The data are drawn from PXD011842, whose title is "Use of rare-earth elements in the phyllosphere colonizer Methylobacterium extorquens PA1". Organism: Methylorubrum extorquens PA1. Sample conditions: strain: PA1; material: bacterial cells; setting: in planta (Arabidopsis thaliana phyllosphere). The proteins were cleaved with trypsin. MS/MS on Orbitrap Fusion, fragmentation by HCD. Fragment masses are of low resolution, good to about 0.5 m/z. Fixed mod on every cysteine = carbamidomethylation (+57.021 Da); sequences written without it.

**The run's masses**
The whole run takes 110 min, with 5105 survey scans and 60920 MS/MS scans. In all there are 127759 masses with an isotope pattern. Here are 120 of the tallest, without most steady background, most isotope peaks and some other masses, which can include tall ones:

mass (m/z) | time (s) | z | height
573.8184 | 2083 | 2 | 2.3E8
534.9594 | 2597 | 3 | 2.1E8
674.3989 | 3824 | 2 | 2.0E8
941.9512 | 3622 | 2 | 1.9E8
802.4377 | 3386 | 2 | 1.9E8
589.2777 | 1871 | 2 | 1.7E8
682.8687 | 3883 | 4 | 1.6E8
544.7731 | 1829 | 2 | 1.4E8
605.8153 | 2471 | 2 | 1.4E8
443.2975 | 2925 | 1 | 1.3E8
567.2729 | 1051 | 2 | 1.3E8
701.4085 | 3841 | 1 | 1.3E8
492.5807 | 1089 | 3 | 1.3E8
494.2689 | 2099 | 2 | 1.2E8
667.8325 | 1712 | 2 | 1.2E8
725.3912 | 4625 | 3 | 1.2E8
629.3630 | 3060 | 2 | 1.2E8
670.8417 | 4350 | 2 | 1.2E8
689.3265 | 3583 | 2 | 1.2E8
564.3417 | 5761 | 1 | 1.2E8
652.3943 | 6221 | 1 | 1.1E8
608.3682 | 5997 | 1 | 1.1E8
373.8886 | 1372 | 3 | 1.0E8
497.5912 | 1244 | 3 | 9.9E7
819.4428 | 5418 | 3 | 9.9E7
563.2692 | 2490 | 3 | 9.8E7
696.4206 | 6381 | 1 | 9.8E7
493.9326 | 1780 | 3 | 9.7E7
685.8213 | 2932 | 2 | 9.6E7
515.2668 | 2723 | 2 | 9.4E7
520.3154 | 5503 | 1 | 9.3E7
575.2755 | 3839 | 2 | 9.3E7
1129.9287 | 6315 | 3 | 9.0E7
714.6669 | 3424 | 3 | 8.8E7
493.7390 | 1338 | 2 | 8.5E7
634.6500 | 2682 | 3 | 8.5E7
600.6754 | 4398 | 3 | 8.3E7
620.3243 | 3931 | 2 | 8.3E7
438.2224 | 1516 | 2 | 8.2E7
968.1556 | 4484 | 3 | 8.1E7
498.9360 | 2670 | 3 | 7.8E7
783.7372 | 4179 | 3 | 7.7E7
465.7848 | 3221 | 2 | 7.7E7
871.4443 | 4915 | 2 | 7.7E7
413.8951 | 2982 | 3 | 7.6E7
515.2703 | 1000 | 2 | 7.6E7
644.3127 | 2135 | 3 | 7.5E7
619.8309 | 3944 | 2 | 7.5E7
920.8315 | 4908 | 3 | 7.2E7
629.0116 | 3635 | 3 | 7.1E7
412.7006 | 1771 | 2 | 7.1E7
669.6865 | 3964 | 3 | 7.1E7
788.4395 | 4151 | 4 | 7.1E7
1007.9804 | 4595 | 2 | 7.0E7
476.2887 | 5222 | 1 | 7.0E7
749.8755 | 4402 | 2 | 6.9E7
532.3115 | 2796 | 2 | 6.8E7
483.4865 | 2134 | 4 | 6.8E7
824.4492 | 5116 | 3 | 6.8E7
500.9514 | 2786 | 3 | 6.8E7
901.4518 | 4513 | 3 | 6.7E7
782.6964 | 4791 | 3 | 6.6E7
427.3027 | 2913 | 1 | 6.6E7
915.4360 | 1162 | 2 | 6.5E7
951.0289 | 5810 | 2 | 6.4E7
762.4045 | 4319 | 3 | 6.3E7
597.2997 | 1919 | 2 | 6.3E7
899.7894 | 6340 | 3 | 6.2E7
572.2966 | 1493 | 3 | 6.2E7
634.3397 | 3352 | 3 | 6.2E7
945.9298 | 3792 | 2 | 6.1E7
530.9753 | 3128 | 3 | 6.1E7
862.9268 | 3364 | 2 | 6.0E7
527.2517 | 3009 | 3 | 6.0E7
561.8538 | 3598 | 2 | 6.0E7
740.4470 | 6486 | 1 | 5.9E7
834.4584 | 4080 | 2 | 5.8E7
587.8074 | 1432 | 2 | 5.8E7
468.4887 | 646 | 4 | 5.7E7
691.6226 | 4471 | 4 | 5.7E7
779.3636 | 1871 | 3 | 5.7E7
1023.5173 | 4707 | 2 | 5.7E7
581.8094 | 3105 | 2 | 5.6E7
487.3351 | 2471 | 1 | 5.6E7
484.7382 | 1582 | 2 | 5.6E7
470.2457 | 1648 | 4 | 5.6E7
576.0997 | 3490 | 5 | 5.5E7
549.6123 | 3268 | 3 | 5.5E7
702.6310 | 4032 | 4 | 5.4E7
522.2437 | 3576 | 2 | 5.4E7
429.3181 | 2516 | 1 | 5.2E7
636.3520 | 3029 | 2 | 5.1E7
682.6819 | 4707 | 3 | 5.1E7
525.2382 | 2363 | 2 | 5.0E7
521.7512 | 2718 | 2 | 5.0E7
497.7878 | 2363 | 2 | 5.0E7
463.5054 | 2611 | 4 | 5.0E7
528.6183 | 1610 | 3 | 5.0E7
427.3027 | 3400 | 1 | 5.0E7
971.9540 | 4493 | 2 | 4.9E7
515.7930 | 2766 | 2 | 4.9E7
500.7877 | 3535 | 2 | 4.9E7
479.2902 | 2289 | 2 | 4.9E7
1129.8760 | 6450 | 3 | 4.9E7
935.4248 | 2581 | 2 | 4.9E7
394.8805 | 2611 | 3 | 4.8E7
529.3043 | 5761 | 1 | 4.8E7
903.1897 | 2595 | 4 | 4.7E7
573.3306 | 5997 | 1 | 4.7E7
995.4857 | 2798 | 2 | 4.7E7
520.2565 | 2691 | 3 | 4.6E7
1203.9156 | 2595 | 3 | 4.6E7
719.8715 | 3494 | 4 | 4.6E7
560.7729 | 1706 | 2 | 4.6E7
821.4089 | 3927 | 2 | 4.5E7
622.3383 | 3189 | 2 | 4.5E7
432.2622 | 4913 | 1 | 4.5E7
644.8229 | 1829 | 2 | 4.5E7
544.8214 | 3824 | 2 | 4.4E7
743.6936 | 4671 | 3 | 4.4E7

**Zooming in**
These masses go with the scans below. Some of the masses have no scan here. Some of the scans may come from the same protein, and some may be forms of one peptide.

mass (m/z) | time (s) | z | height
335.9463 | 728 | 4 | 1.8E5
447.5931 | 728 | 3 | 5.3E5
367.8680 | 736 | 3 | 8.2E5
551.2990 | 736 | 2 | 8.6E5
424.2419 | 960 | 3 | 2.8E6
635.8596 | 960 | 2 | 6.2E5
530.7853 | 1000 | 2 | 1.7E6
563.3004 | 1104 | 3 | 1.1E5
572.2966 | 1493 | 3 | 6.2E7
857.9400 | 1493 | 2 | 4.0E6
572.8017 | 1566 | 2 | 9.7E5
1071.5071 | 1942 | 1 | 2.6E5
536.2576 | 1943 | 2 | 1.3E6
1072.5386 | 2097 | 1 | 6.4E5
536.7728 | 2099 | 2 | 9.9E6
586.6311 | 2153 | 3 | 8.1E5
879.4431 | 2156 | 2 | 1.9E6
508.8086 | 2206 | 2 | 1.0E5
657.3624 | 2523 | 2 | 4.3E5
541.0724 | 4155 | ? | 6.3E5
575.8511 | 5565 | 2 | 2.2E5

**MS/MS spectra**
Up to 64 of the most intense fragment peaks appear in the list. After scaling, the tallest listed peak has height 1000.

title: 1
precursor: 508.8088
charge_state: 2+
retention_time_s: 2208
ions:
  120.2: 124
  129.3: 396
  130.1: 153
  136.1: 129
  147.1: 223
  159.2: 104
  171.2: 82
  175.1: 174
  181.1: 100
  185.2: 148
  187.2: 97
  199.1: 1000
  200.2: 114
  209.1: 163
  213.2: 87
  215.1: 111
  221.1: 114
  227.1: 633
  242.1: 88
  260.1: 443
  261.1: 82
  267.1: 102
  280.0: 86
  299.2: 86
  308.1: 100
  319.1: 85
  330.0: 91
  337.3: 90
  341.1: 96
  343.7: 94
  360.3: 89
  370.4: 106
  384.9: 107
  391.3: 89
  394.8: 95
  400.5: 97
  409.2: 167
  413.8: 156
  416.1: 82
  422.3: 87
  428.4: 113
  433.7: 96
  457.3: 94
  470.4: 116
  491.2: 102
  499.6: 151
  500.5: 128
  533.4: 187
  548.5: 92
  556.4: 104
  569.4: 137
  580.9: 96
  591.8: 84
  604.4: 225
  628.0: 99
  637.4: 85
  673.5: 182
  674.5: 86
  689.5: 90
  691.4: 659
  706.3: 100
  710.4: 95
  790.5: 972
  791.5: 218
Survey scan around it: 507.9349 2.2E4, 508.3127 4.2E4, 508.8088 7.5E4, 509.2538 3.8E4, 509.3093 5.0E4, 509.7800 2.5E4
Peak labels: 175.1 [y1], 533.4 [y5], 604.4 [y6], 691.4 [y7], 790.5 [y8], 227.1 [b2], 199.1 [a2], 791.5 [y8 M+1]
First choice: LIVSAGTTVR
Confidence: probable, 85%
Other possibilities: something unlisted [unlikely, 15%]
Source protein: Urease subunit alpha (ureC, A0AAX3WK57, Methylorubrum extorquens)

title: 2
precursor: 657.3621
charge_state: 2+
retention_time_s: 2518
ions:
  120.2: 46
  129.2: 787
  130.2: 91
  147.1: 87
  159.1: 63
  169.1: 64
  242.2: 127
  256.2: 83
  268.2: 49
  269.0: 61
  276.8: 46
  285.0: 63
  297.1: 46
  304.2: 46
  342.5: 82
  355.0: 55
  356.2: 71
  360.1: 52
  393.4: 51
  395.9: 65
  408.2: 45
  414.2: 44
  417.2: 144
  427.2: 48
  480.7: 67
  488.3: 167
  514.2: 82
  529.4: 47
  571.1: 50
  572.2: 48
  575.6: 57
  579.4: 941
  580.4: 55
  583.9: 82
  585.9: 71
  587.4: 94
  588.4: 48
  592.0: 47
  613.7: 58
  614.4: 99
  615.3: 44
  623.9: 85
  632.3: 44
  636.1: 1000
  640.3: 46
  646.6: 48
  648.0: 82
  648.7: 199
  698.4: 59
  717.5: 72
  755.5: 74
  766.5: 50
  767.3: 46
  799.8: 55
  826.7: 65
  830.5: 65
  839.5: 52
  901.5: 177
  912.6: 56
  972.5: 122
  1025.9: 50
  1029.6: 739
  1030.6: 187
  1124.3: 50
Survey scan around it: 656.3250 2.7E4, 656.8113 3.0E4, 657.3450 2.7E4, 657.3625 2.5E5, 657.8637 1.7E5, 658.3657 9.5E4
Peak labels: 147.1 [y1], 417.2 [y4], 488.3 [y5], 587.4 [y6], 830.5 [y8], 901.5 [y9], 972.5 [y10], 1029.6 [y11], 579.4 [y12++], 698.4 [y7-H2O], 268.2 [b2-NH3], 129.2 [a1], 648.7 [p-H2O++], 588.4 [y6 M+1], 1030.6 [y11 M+1]
First choice: [+43.0058]-IKGAANEVAGNVK
Confidence: probable, 85%
Other possibilities: something unlisted [unlikely, 15%]
Source protein: CsbD family protein (BK022_12065, A0A1S1P5K7, Methylorubrum extorquens)

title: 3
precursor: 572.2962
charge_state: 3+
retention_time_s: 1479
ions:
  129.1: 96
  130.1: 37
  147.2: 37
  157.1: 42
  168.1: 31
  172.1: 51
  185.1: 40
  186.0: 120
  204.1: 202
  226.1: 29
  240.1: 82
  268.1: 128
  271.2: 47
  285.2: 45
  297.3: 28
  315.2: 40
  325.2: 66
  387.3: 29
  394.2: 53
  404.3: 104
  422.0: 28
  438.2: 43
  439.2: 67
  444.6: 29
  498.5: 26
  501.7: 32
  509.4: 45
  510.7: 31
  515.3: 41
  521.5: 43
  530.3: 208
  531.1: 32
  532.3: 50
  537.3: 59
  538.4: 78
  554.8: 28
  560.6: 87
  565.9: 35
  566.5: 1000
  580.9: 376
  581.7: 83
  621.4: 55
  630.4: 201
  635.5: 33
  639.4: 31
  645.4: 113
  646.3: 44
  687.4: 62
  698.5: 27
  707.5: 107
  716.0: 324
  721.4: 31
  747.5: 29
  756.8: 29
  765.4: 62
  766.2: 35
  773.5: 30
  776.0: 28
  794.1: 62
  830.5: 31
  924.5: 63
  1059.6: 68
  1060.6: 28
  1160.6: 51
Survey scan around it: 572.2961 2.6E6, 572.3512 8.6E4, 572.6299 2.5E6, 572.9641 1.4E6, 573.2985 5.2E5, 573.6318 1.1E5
Peak labels: 147.2 [y1], 204.1 [y2], 404.3 [y4], 532.3 [y5], 645.4 [y6], 773.5 [y7], 501.7 [y9++], 1059.6 [y10], 530.3 [y10++], 1160.6 [y11], 580.9 [y11++], 630.4 [y12++], 687.4 [y13++], 716.0 [y14++], 765.4 [y15++], 794.1 [y16++], 186.0 [b2], 285.2 [b3], 129.1 [y1-H2O], 315.2 [y3-H2O], 168.1 [b2-H2O], 268.1 [b3-NH3], 325.2 [b4-NH3], 438.2 [b5-H2O], 439.2 [b5-NH3], 537.3 [b6-H2O], 538.4 [b6-NH3], 639.4 [b7-NH3], 566.5 [p-H2O+++], 646.3 [y6 M+1], 1060.6 [y10 M+1]
First choice: QGVGNVTGNDKLQAEGK
Confidence: confident, 99%
Source protein: CsbD family protein (BK022_12065, A0A1S1P5K7, Methylorubrum extorquens)

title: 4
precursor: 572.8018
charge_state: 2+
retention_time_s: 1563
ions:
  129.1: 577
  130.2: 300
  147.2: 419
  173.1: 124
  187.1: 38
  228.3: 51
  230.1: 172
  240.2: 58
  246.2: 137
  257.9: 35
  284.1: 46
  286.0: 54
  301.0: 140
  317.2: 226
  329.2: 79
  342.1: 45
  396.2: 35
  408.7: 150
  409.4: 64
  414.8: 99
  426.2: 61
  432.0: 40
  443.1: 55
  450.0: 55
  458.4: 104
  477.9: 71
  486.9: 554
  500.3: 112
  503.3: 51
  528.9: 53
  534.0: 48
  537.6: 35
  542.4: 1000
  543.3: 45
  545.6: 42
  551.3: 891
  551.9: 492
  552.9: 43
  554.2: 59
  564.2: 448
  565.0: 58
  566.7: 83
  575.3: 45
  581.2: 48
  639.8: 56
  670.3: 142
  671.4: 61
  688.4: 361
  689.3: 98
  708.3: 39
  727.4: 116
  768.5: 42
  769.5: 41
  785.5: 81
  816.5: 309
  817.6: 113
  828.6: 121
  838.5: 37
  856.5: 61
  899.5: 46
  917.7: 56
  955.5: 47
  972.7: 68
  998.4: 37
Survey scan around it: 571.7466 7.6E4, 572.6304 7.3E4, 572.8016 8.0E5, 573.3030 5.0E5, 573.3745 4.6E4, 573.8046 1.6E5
Peak labels: 147.2 [y1], 246.2 [y2], 317.2 [y3], 503.3 [y5], 688.4 [y7], 816.5 [y8], 408.7 [y8++], 458.4 [y9++], 972.7 [y10], 486.9 [y10++], 173.1 [b1], 230.1 [b2], 329.2 [b3], 828.6 [b8], 414.8 [b8++], 899.5 [b9], 998.4 [b10], 129.1 [y1-H2O], 228.3 [y2-H2O], 955.5 [y10-NH3], 554.2 [b5-NH3], 564.2 [p-H2O++], 689.3 [y7 M+1], 817.6 [y8 M+1]
First choice: [+43.0058]-EGVKNAADAVK
Confidence: probable, 90%
Source protein: CsbD family protein (BK022_12065, A0A1S1P5K7, Methylorubrum extorquens)

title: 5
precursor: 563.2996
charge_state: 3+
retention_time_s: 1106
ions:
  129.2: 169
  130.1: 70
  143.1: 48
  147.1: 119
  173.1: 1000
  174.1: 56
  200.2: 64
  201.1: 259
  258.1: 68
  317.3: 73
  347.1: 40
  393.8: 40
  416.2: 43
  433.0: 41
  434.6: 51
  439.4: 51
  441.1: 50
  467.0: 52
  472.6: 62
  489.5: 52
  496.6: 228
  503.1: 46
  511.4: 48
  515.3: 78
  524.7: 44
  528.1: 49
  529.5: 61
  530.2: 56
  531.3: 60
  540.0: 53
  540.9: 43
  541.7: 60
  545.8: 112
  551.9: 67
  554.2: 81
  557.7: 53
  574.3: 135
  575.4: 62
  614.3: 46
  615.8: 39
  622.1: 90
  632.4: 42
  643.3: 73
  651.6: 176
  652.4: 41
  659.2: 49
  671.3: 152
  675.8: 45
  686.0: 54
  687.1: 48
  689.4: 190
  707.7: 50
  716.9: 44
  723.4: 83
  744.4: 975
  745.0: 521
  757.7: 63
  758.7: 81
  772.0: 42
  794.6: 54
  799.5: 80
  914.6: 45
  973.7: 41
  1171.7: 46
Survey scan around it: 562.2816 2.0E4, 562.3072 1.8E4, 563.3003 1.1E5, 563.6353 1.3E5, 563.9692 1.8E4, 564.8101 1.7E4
Peak labels: 147.1 [y1], 317.3 [y3], 574.3 [y6], 689.4 [y7], 973.7 [y10], 551.9 [y11++], 615.8 [y12++], 651.6 [y13++], 744.4 [y15++], 496.6 [y15+++], 201.1 [b2], 258.1 [b3], 129.2 [y1-H2O], 671.3 [y7-H2O], 799.5 [y8-H2O], 173.1 [a2], 575.4 [y6 M+1]
First choice: TVGEAKEGVKN[+0.9840]AADAVK
Confidence: confident, 98%
Source protein: CsbD family protein (BK022_12065, A0A1S1P5K7, Methylorubrum extorquens)

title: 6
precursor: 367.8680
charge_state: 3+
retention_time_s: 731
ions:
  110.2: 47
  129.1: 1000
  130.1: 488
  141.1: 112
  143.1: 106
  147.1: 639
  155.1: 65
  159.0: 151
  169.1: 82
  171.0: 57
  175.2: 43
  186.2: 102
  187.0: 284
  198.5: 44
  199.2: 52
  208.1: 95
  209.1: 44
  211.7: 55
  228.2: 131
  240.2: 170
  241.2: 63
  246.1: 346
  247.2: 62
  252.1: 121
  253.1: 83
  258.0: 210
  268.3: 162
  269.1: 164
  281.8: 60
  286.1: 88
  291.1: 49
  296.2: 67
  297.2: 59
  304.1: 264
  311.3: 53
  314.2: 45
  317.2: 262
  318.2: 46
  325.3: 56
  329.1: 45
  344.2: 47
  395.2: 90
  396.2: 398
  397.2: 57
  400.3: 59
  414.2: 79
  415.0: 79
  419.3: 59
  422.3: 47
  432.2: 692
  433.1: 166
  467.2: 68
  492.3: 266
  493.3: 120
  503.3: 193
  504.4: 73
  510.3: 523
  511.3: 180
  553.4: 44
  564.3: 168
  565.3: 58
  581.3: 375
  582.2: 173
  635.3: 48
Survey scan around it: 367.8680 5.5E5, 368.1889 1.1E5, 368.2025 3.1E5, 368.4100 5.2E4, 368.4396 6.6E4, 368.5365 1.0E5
Against scan 4, the neutral mass is about 43.01 Da lighter. The peaks in common include scan 4's y1, y2, y3 and y5. Shifted by that mass: scan 4's b2 to 187.0, b3 to 286.1.
Peak labels: 147.1 [y1], 246.1 [y2], 317.2 [y3], 432.2 [y4], 503.3 [y5], 252.1 [y5++], 187.0 [b2], 286.1 [b3], 129.1 [y1-H2O], 228.2 [y2-H2O], 169.1 [b2-H2O], 396.2 [b4-H2O], 581.3 [b6-H2O], 258.0 [a3], 159.0 [a2 or y3++], 433.1 [y4 M+1], 504.4 [y5 M+1], 582.2 [b6-H2O M+1]
First choice: EGVKNAADAVK
Confidence: confident, 99%
Source protein: CsbD family protein (BK022_12065, A0A1S1P5K7, Methylorubrum extorquens)

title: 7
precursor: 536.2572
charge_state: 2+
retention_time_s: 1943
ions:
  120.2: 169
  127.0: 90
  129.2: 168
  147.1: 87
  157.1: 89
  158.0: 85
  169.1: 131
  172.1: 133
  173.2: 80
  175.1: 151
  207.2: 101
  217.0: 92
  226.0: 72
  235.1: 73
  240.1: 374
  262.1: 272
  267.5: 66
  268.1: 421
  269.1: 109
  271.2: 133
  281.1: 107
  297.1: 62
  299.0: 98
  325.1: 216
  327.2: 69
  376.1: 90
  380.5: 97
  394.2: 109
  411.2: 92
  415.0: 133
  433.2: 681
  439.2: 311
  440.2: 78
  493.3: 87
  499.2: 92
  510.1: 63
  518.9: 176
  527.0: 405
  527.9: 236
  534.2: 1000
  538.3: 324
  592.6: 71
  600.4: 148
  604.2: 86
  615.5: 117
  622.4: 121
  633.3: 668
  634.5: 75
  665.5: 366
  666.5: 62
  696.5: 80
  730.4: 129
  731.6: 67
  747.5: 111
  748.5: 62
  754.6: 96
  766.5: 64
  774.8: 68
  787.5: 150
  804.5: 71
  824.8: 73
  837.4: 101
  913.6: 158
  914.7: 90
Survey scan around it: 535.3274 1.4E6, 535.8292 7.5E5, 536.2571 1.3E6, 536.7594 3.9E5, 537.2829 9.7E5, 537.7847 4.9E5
Peak labels: 147.1 [y1], 262.1 [y2], 376.1 [y3], 433.2 [y4], 534.2 [y5], 633.3 [y6], 747.5 [y7], 804.5 [y8], 169.1 [b2], 268.1 [b3], 325.1 [b4], 439.2 [b5], 538.3 [b6], 129.2 [y1-H2O], 240.1 [a3], 297.1 [a4], 527.0 [p-H2O++], 440.2 [b5 M+1], 634.5 [y6 M+1], 748.5 [y7 M+1]
First choice: [-17.0265]-QGVGNVTGNDK
Confidence: confident, 99%
Source protein: CsbD family protein (BK022_12065, A0A1S1P5K7, Methylorubrum extorquens)

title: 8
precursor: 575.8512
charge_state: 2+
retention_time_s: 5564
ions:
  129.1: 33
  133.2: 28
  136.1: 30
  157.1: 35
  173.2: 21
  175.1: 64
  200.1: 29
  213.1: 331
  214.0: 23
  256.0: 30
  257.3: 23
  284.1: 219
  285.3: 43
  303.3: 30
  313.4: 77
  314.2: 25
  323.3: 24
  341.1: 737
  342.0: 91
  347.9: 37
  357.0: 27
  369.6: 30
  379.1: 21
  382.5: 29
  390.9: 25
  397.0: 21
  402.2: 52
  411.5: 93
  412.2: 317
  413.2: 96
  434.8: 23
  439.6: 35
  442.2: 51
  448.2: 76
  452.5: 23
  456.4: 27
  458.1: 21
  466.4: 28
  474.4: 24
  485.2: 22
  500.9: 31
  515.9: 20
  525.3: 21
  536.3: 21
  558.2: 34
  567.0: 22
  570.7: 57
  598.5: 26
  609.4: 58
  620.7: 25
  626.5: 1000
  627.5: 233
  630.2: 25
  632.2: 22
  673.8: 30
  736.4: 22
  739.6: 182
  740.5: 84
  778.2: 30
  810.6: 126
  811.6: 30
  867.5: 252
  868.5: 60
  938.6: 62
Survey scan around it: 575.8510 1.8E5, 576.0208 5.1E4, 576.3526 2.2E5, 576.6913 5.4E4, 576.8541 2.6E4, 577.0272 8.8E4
Peak labels: 284.1 [y2], 341.1 [y3], 256.0 [b3], 810.6 [b9], 867.5 [b10], 129.1 [y1-H2O], 323.3 [y3-H2O], 157.1 [a2], 811.6 [b9 M+1], 868.5 [b10 M+1]
First choice: IAALLGALSGHK
Confidence: unlikely, 35%
Other possibilities: something unlisted [likely, 65%]
Source protein: Metallophosphoesterase (BK022_18740, A0A1S1P2G5, Methylorubrum extorquens), if the peptide is right

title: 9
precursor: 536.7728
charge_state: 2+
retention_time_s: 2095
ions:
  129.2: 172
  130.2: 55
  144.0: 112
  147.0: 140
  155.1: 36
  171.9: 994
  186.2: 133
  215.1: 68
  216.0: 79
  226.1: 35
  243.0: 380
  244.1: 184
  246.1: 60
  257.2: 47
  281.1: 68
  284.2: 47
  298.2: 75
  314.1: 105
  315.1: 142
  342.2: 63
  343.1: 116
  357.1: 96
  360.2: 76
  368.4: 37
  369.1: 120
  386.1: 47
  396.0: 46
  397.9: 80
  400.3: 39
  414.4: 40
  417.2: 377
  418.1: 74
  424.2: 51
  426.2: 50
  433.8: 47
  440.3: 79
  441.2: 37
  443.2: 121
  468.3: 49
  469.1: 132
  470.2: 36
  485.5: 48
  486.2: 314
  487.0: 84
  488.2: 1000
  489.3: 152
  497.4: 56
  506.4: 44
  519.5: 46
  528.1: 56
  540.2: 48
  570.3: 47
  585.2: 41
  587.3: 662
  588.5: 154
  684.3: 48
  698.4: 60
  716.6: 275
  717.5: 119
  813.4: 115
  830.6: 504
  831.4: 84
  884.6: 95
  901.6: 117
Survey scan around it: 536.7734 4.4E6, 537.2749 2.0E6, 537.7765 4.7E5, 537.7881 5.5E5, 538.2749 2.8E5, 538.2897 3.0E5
Compared with scan 2, the neutral mass is about 241.18 Da lighter. Recurring here: that scan's y1, y4, y5, y6, y8 and y9.
Peak labels: 147.0 [y1], 246.1 [y2], 360.2 [y3], 417.2 [y4], 488.2 [y5], 587.3 [y6], 716.6 [y7], 830.6 [y8], 901.6 [y9], 171.9 [b2], 243.0 [b3], 357.1 [b4], 486.2 [b5], 585.2 [b6], 129.2 [y1-H2O], 342.2 [y3-H2O], 343.1 [y3-NH3], 400.3 [y4-NH3], 570.3 [y6-NH3], 698.4 [y7-H2O], 813.4 [y8-NH3], 468.3 [b5-H2O], 469.1 [b5-NH3], 144.0 [a2], 215.1 [a3], 418.1 [y4 M+1], 487.0 [b5 M+1], 489.3 [y5 M+1], 588.5 [y6 M+1], 717.5 [y7 M+1], 831.4 [y8 M+1]
First choice: [+43.0058]-GAANEVAGNVK
Confidence: probable, 85%
Other possibilities: something unlisted [unlikely, 15%]
Source protein: CsbD family protein (BK022_12065, A0A1S1P5K7, Methylorubrum extorquens)

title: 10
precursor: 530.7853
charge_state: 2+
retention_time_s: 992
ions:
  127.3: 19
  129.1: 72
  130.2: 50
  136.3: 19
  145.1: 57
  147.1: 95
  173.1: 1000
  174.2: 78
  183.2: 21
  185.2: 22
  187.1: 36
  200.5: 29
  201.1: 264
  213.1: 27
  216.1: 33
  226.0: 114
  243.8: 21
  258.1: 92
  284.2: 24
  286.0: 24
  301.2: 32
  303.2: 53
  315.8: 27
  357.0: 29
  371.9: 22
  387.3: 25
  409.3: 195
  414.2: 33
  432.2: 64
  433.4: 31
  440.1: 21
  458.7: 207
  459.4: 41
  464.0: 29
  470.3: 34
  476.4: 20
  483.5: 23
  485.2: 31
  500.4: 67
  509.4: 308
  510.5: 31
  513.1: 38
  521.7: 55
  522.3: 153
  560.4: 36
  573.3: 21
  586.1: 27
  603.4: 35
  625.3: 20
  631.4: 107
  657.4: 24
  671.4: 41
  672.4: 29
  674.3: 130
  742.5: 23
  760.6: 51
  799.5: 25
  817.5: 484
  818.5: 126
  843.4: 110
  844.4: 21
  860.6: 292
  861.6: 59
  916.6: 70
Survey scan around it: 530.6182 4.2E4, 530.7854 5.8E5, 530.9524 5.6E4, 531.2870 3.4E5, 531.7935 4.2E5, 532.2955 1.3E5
Peak labels: 147.1 [y1], 303.2 [y3], 432.2 [y4], 560.4 [y5], 631.4 [y6], 760.6 [y7], 817.5 [y8], 409.3 [y8++], 916.6 [y9], 458.7 [y9++], 145.1 [b1], 301.2 [b3], 129.1 [y1-H2O], 414.2 [y4-H2O], 742.5 [y7-H2O], 799.5 [y8-H2O], 226.0 [b2-H2O], 818.5 [y8 M+1]
First choice: [+43.0058]-TVGEAKEGVK
Confidence: probable, 85%
Other possibilities: something unlisted [unlikely, 15%]
Source protein: CsbD family protein (BK022_12065, A0A1S1P5K7, Methylorubrum extorquens)

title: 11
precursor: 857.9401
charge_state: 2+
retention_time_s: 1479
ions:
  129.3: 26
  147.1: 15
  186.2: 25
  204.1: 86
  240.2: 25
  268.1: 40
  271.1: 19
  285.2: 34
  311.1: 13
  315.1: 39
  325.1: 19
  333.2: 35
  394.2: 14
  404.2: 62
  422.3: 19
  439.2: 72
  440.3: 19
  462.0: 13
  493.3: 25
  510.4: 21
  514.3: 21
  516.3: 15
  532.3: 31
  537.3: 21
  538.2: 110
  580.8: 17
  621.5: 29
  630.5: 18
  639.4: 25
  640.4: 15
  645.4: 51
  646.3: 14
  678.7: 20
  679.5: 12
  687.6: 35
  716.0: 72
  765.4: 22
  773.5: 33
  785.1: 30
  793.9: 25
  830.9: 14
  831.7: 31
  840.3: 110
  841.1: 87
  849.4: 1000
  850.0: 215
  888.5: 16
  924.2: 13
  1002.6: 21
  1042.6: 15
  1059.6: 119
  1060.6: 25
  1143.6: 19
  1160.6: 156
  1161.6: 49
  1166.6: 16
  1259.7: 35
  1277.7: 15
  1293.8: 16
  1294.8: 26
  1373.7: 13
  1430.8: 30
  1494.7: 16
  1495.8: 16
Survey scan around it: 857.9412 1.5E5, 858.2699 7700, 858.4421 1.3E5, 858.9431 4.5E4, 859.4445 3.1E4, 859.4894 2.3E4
Same neutral mass as scan 3, at another charge and at about the same time. Shared peaks include that scan's y6, y7, y10, y11, y13++, y14++, y15++ and y16++.
Peak labels: 147.1 [y1], 204.1 [y2], 333.2 [y3], 404.2 [y4], 532.3 [y5], 645.4 [y6], 773.5 [y7], 1002.6 [y9], 1059.6 [y10], 1160.6 [y11], 1259.7 [y12], 687.6 [y13++], 1430.8 [y14], 716.0 [y14++], 765.4 [y15++], 793.9 [y16++], 285.2 [b3], 129.3 [y1-H2O], 315.1 [y3-H2O], 514.3 [y5-H2O], 621.5 [y12-H2O++], 268.1 [b3-NH3], 439.2 [b5-NH3], 537.3 [b6-H2O], 538.2 [b6-NH3], 639.4 [b7-NH3], 1294.8 [b13-NH3], 849.4 [p-H2O++], 440.3 [b5-NH3 M+1], 646.3 [y6 M+1], 1060.6 [y10 M+1], 1161.6 [y11 M+1]
First choice: QGVGNVTGNDKLQAEGK
Confidence: confident, 99%
Source protein: CsbD family protein (BK022_12065, A0A1S1P5K7, Methylorubrum extorquens)

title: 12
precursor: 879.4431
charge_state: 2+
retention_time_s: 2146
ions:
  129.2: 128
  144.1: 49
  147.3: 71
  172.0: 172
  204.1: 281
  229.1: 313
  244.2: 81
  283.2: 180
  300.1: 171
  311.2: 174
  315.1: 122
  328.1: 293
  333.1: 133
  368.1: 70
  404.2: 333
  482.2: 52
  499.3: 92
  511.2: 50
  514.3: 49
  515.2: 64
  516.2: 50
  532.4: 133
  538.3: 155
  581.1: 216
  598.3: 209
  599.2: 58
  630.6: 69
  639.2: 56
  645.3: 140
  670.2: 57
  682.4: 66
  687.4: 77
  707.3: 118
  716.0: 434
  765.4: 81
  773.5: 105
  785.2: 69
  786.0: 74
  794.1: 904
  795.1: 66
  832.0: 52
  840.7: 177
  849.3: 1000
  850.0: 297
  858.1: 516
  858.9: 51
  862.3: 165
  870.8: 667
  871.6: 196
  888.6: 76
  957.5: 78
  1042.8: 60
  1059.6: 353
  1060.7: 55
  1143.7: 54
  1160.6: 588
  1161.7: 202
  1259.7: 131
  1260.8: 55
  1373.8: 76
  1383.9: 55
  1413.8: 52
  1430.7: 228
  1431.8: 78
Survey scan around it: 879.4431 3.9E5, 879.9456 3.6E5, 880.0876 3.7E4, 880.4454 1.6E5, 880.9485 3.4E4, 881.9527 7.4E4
Against scan 3, the neutral mass is about 43.00 Da heavier. The peaks in common include scan 3's y7, y10, y11, y12++, y13++, y14++, y15++ and y16++. Shifted by that mass: scan 3's b2 to 229.1, b3 to 328.1.
Peak labels: 204.1 [y2], 333.1 [y3], 404.2 [y4], 532.4 [y5], 645.3 [y6], 773.5 [y7], 888.6 [y8], 1059.6 [y10], 1160.6 [y11], 1259.7 [y12], 630.6 [y12++], 1373.8 [y13], 687.4 [y13++], 1430.7 [y14], 716.0 [y14++], 765.4 [y15++], 794.1 [y16++], 172.0 [b1], 229.1 [b2], 328.1 [b3], 499.3 [b5], 598.3 [b6], 129.2 [y1-H2O], 315.1 [y3-H2O], 514.3 [y5-H2O], 515.2 [y5-NH3], 1143.7 [y11-NH3], 1413.8 [y14-NH3], 311.2 [b3-NH3], 368.1 [b4-NH3], 482.2 [b5-NH3], 682.4 [b7-NH3], 144.1 [a1], 300.1 [a3], 957.5 [a10], 581.1 [b6-NH3 or y11++], 870.8 [p-H2O++], 599.2 [b6 M+1], 1060.7 [y10 M+1], 1161.7 [y11 M+1], 1260.8 [y12 M+1], 1431.8 [y14 M+1]
First choice: [+43.0058]-QGVGNVTGNDKLQAEGK
Confidence: probable, 85%
Other possibilities: something unlisted [unlikely, 15%]
Source protein: CsbD family protein (BK022_12065, A0A1S1P5K7, Methylorubrum extorquens)

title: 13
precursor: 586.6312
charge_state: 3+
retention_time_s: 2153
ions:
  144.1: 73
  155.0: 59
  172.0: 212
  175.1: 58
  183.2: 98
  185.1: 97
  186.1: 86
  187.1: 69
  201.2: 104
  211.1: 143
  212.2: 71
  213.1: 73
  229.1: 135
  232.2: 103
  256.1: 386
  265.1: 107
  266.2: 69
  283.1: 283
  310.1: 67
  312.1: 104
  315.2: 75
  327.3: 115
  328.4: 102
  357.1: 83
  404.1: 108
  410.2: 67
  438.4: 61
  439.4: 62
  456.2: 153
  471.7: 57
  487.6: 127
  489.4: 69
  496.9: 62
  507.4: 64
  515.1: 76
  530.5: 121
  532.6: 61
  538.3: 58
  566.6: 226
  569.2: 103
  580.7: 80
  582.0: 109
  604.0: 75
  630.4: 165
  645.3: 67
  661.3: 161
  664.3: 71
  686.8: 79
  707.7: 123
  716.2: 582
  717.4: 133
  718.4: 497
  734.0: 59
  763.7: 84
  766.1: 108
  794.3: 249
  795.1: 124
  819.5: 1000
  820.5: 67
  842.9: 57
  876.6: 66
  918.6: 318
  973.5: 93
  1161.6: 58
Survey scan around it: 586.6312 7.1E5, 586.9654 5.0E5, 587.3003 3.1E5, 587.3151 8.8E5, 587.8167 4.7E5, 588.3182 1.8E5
The same neutral mass as scan 12, in a different charge state and at about the same time. The peaks in common include that scan's b1, b2, y4, y6, y12++, y14++ and y16++.
Peak labels: 404.1 [y4], 645.3 [y6], 530.5 [y10++], 630.4 [y12++], 716.2 [y14++], 794.3 [y16++], 172.0 [b1], 229.1 [b2], 315.2 [y3-H2O], 515.1 [y5-NH3], 211.1 [b2-H2O], 310.1 [b3-H2O], 144.1 [a1], 201.2 [a2], 357.1 [a4]
First choice: [+43.0058]-QGVGNVTGNDKLQAEGK
Confidence: probable, 85%
Other possibilities: something unlisted [unlikely, 15%]
Source protein: CsbD family protein (BK022_12065, A0A1S1P5K7, Methylorubrum extorquens)

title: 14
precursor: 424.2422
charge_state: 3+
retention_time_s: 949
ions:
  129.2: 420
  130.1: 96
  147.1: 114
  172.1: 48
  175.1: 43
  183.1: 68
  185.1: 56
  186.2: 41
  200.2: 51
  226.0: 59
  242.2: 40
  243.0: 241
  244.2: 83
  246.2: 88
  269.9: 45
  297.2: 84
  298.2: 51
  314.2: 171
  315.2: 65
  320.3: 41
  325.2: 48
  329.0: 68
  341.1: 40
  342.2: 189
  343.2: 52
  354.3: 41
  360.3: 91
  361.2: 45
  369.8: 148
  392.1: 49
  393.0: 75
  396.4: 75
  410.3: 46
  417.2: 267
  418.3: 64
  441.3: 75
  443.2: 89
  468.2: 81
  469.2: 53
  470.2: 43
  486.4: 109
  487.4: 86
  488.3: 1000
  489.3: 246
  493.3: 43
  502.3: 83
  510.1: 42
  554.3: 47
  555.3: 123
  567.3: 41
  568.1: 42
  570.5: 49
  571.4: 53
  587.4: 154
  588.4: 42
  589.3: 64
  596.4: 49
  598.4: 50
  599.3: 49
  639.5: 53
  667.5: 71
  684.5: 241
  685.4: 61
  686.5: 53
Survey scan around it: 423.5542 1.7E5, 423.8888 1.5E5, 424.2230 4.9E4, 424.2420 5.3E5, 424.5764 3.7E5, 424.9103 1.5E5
Relative to scan 2, this peptide measures about 43.00 Da lighter. Shared peaks include that scan's y1, y4, y5 and y6.
Peak labels: 147.1 [y1], 246.2 [y2], 360.3 [y3], 417.2 [y4], 488.3 [y5], 587.4 [y6], 242.2 [b2], 441.3 [b5], 555.3 [b6], 684.5 [b7], 129.2 [y1-H2O], 342.2 [y3-H2O or a4], 418.3 [y4 M+1], 489.3 [y5 M+1], 588.4 [y6 M+1], 685.4 [b7 M+1]
First choice: IKGAANEVAGNVK
Confidence: confident, 99%
Source protein: CsbD family protein (BK022_12065, A0A1S1P5K7, Methylorubrum extorquens)

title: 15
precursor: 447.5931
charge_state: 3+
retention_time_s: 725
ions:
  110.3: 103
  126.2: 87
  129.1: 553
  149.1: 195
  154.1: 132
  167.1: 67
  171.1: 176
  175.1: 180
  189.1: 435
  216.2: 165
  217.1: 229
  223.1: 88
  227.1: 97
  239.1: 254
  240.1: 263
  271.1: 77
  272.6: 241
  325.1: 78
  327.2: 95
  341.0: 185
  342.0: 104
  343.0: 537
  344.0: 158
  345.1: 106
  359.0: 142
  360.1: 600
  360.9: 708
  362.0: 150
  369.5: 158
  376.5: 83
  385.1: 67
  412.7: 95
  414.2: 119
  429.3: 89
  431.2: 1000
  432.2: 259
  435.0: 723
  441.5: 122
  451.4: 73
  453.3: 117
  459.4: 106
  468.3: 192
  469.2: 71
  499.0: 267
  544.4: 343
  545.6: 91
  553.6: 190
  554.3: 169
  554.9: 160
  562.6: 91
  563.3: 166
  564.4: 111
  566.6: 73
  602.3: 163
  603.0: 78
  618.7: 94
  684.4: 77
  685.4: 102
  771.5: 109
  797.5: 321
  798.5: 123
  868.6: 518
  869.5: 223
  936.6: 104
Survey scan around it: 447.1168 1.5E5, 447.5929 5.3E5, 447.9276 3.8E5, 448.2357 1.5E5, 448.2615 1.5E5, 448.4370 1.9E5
Peak labels: 175.1 [y1], 360.1 [y3], 431.2 [y4], 216.2 [y4++], 544.4 [y5], 771.5 [y8], 868.6 [y9], 435.0 [y9++], 499.0 [y10++], 217.1 [b2], 684.4 [b7], 343.0 [b7++], 797.5 [b8], 327.2 [b3-H2O], 189.1 [a2], 432.2 [y4 M+1], 545.6 [y5 M+1], 798.5 [b8 M+1], 869.5 [y9 M+1]
First choice: SEQKPGGLLAGKR
Confidence: confident, 99%
Source protein: Enoyl-[acyl-carrier-protein] reductase [NADH] (Mchl_4661, B7KQ42, Methylorubrum extorquens)

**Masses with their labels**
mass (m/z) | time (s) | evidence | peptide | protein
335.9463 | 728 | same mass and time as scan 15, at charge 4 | SEQKPGGLLAGKR | Enoyl-[acyl-carrier-protein] reductase [NADH] (B7KQ42)
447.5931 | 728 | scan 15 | SEQKPGGLLAGKR | Enoyl-[acyl-carrier-protein] reductase [NADH] (B7KQ42)
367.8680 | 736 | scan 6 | EGVKNAADAVK | CsbD family protein (A0A1S1P5K7)
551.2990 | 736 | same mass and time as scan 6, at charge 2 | EGVKNAADAVK | CsbD family protein (A0A1S1P5K7)
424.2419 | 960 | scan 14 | IKGAANEVAGNVK | CsbD family protein (A0A1S1P5K7)
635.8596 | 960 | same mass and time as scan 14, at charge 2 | IKGAANEVAGNVK | CsbD family protein (A0A1S1P5K7)
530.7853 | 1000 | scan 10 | [+43.0058]-TVGEAKEGVK | CsbD family protein (A0A1S1P5K7)
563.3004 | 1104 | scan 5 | TVGEAKEGVKN[+0.9840]AADAVK | CsbD family protein (A0A1S1P5K7)
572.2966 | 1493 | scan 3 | QGVGNVTGNDKLQAEGK | CsbD family protein (A0A1S1P5K7)
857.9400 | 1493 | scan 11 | QGVGNVTGNDKLQAEGK | CsbD family protein (A0A1S1P5K7)
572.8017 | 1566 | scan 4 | [+43.0058]-EGVKNAADAVK | CsbD family protein (A0A1S1P5K7)
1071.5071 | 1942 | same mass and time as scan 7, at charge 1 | [-17.0265]-QGVGNVTGNDK | CsbD family protein (A0A1S1P5K7)
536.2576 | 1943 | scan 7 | [-17.0265]-QGVGNVTGNDK | CsbD family protein (A0A1S1P5K7)
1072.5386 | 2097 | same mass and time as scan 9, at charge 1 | [+43.0058]-GAANEVAGNVK | CsbD family protein (A0A1S1P5K7)
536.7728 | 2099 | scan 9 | [+43.0058]-GAANEVAGNVK | CsbD family protein (A0A1S1P5K7)
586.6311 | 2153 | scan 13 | [+43.0058]-QGVGNVTGNDKLQAEGK | CsbD family protein (A0A1S1P5K7)
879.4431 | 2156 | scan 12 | [+43.0058]-QGVGNVTGNDKLQAEGK | CsbD family protein (A0A1S1P5K7)
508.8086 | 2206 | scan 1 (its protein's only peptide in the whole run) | LIVSAGTTVR | ureC (rests on one peptide)
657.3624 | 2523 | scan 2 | [+43.0058]-IKGAANEVAGNVK | CsbD family protein (A0A1S1P5K7)
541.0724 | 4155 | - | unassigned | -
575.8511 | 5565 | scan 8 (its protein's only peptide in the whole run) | IAALLGALSGHK (only a guess) | Metallophosphoesterase (A0A1S1P2G5), if the peptide is right (rests on one peptide)

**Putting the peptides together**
- Scans 2, 3, 4, 5, 6, 7, 9, 10, 11, 12, 13 and 14: 7 peptides of CsbD family protein (BK022_12065, A0A1S1P5K7, Methylorubrum extorquens). These scans cover residues 8-37 and 48-64 of its 67 residues.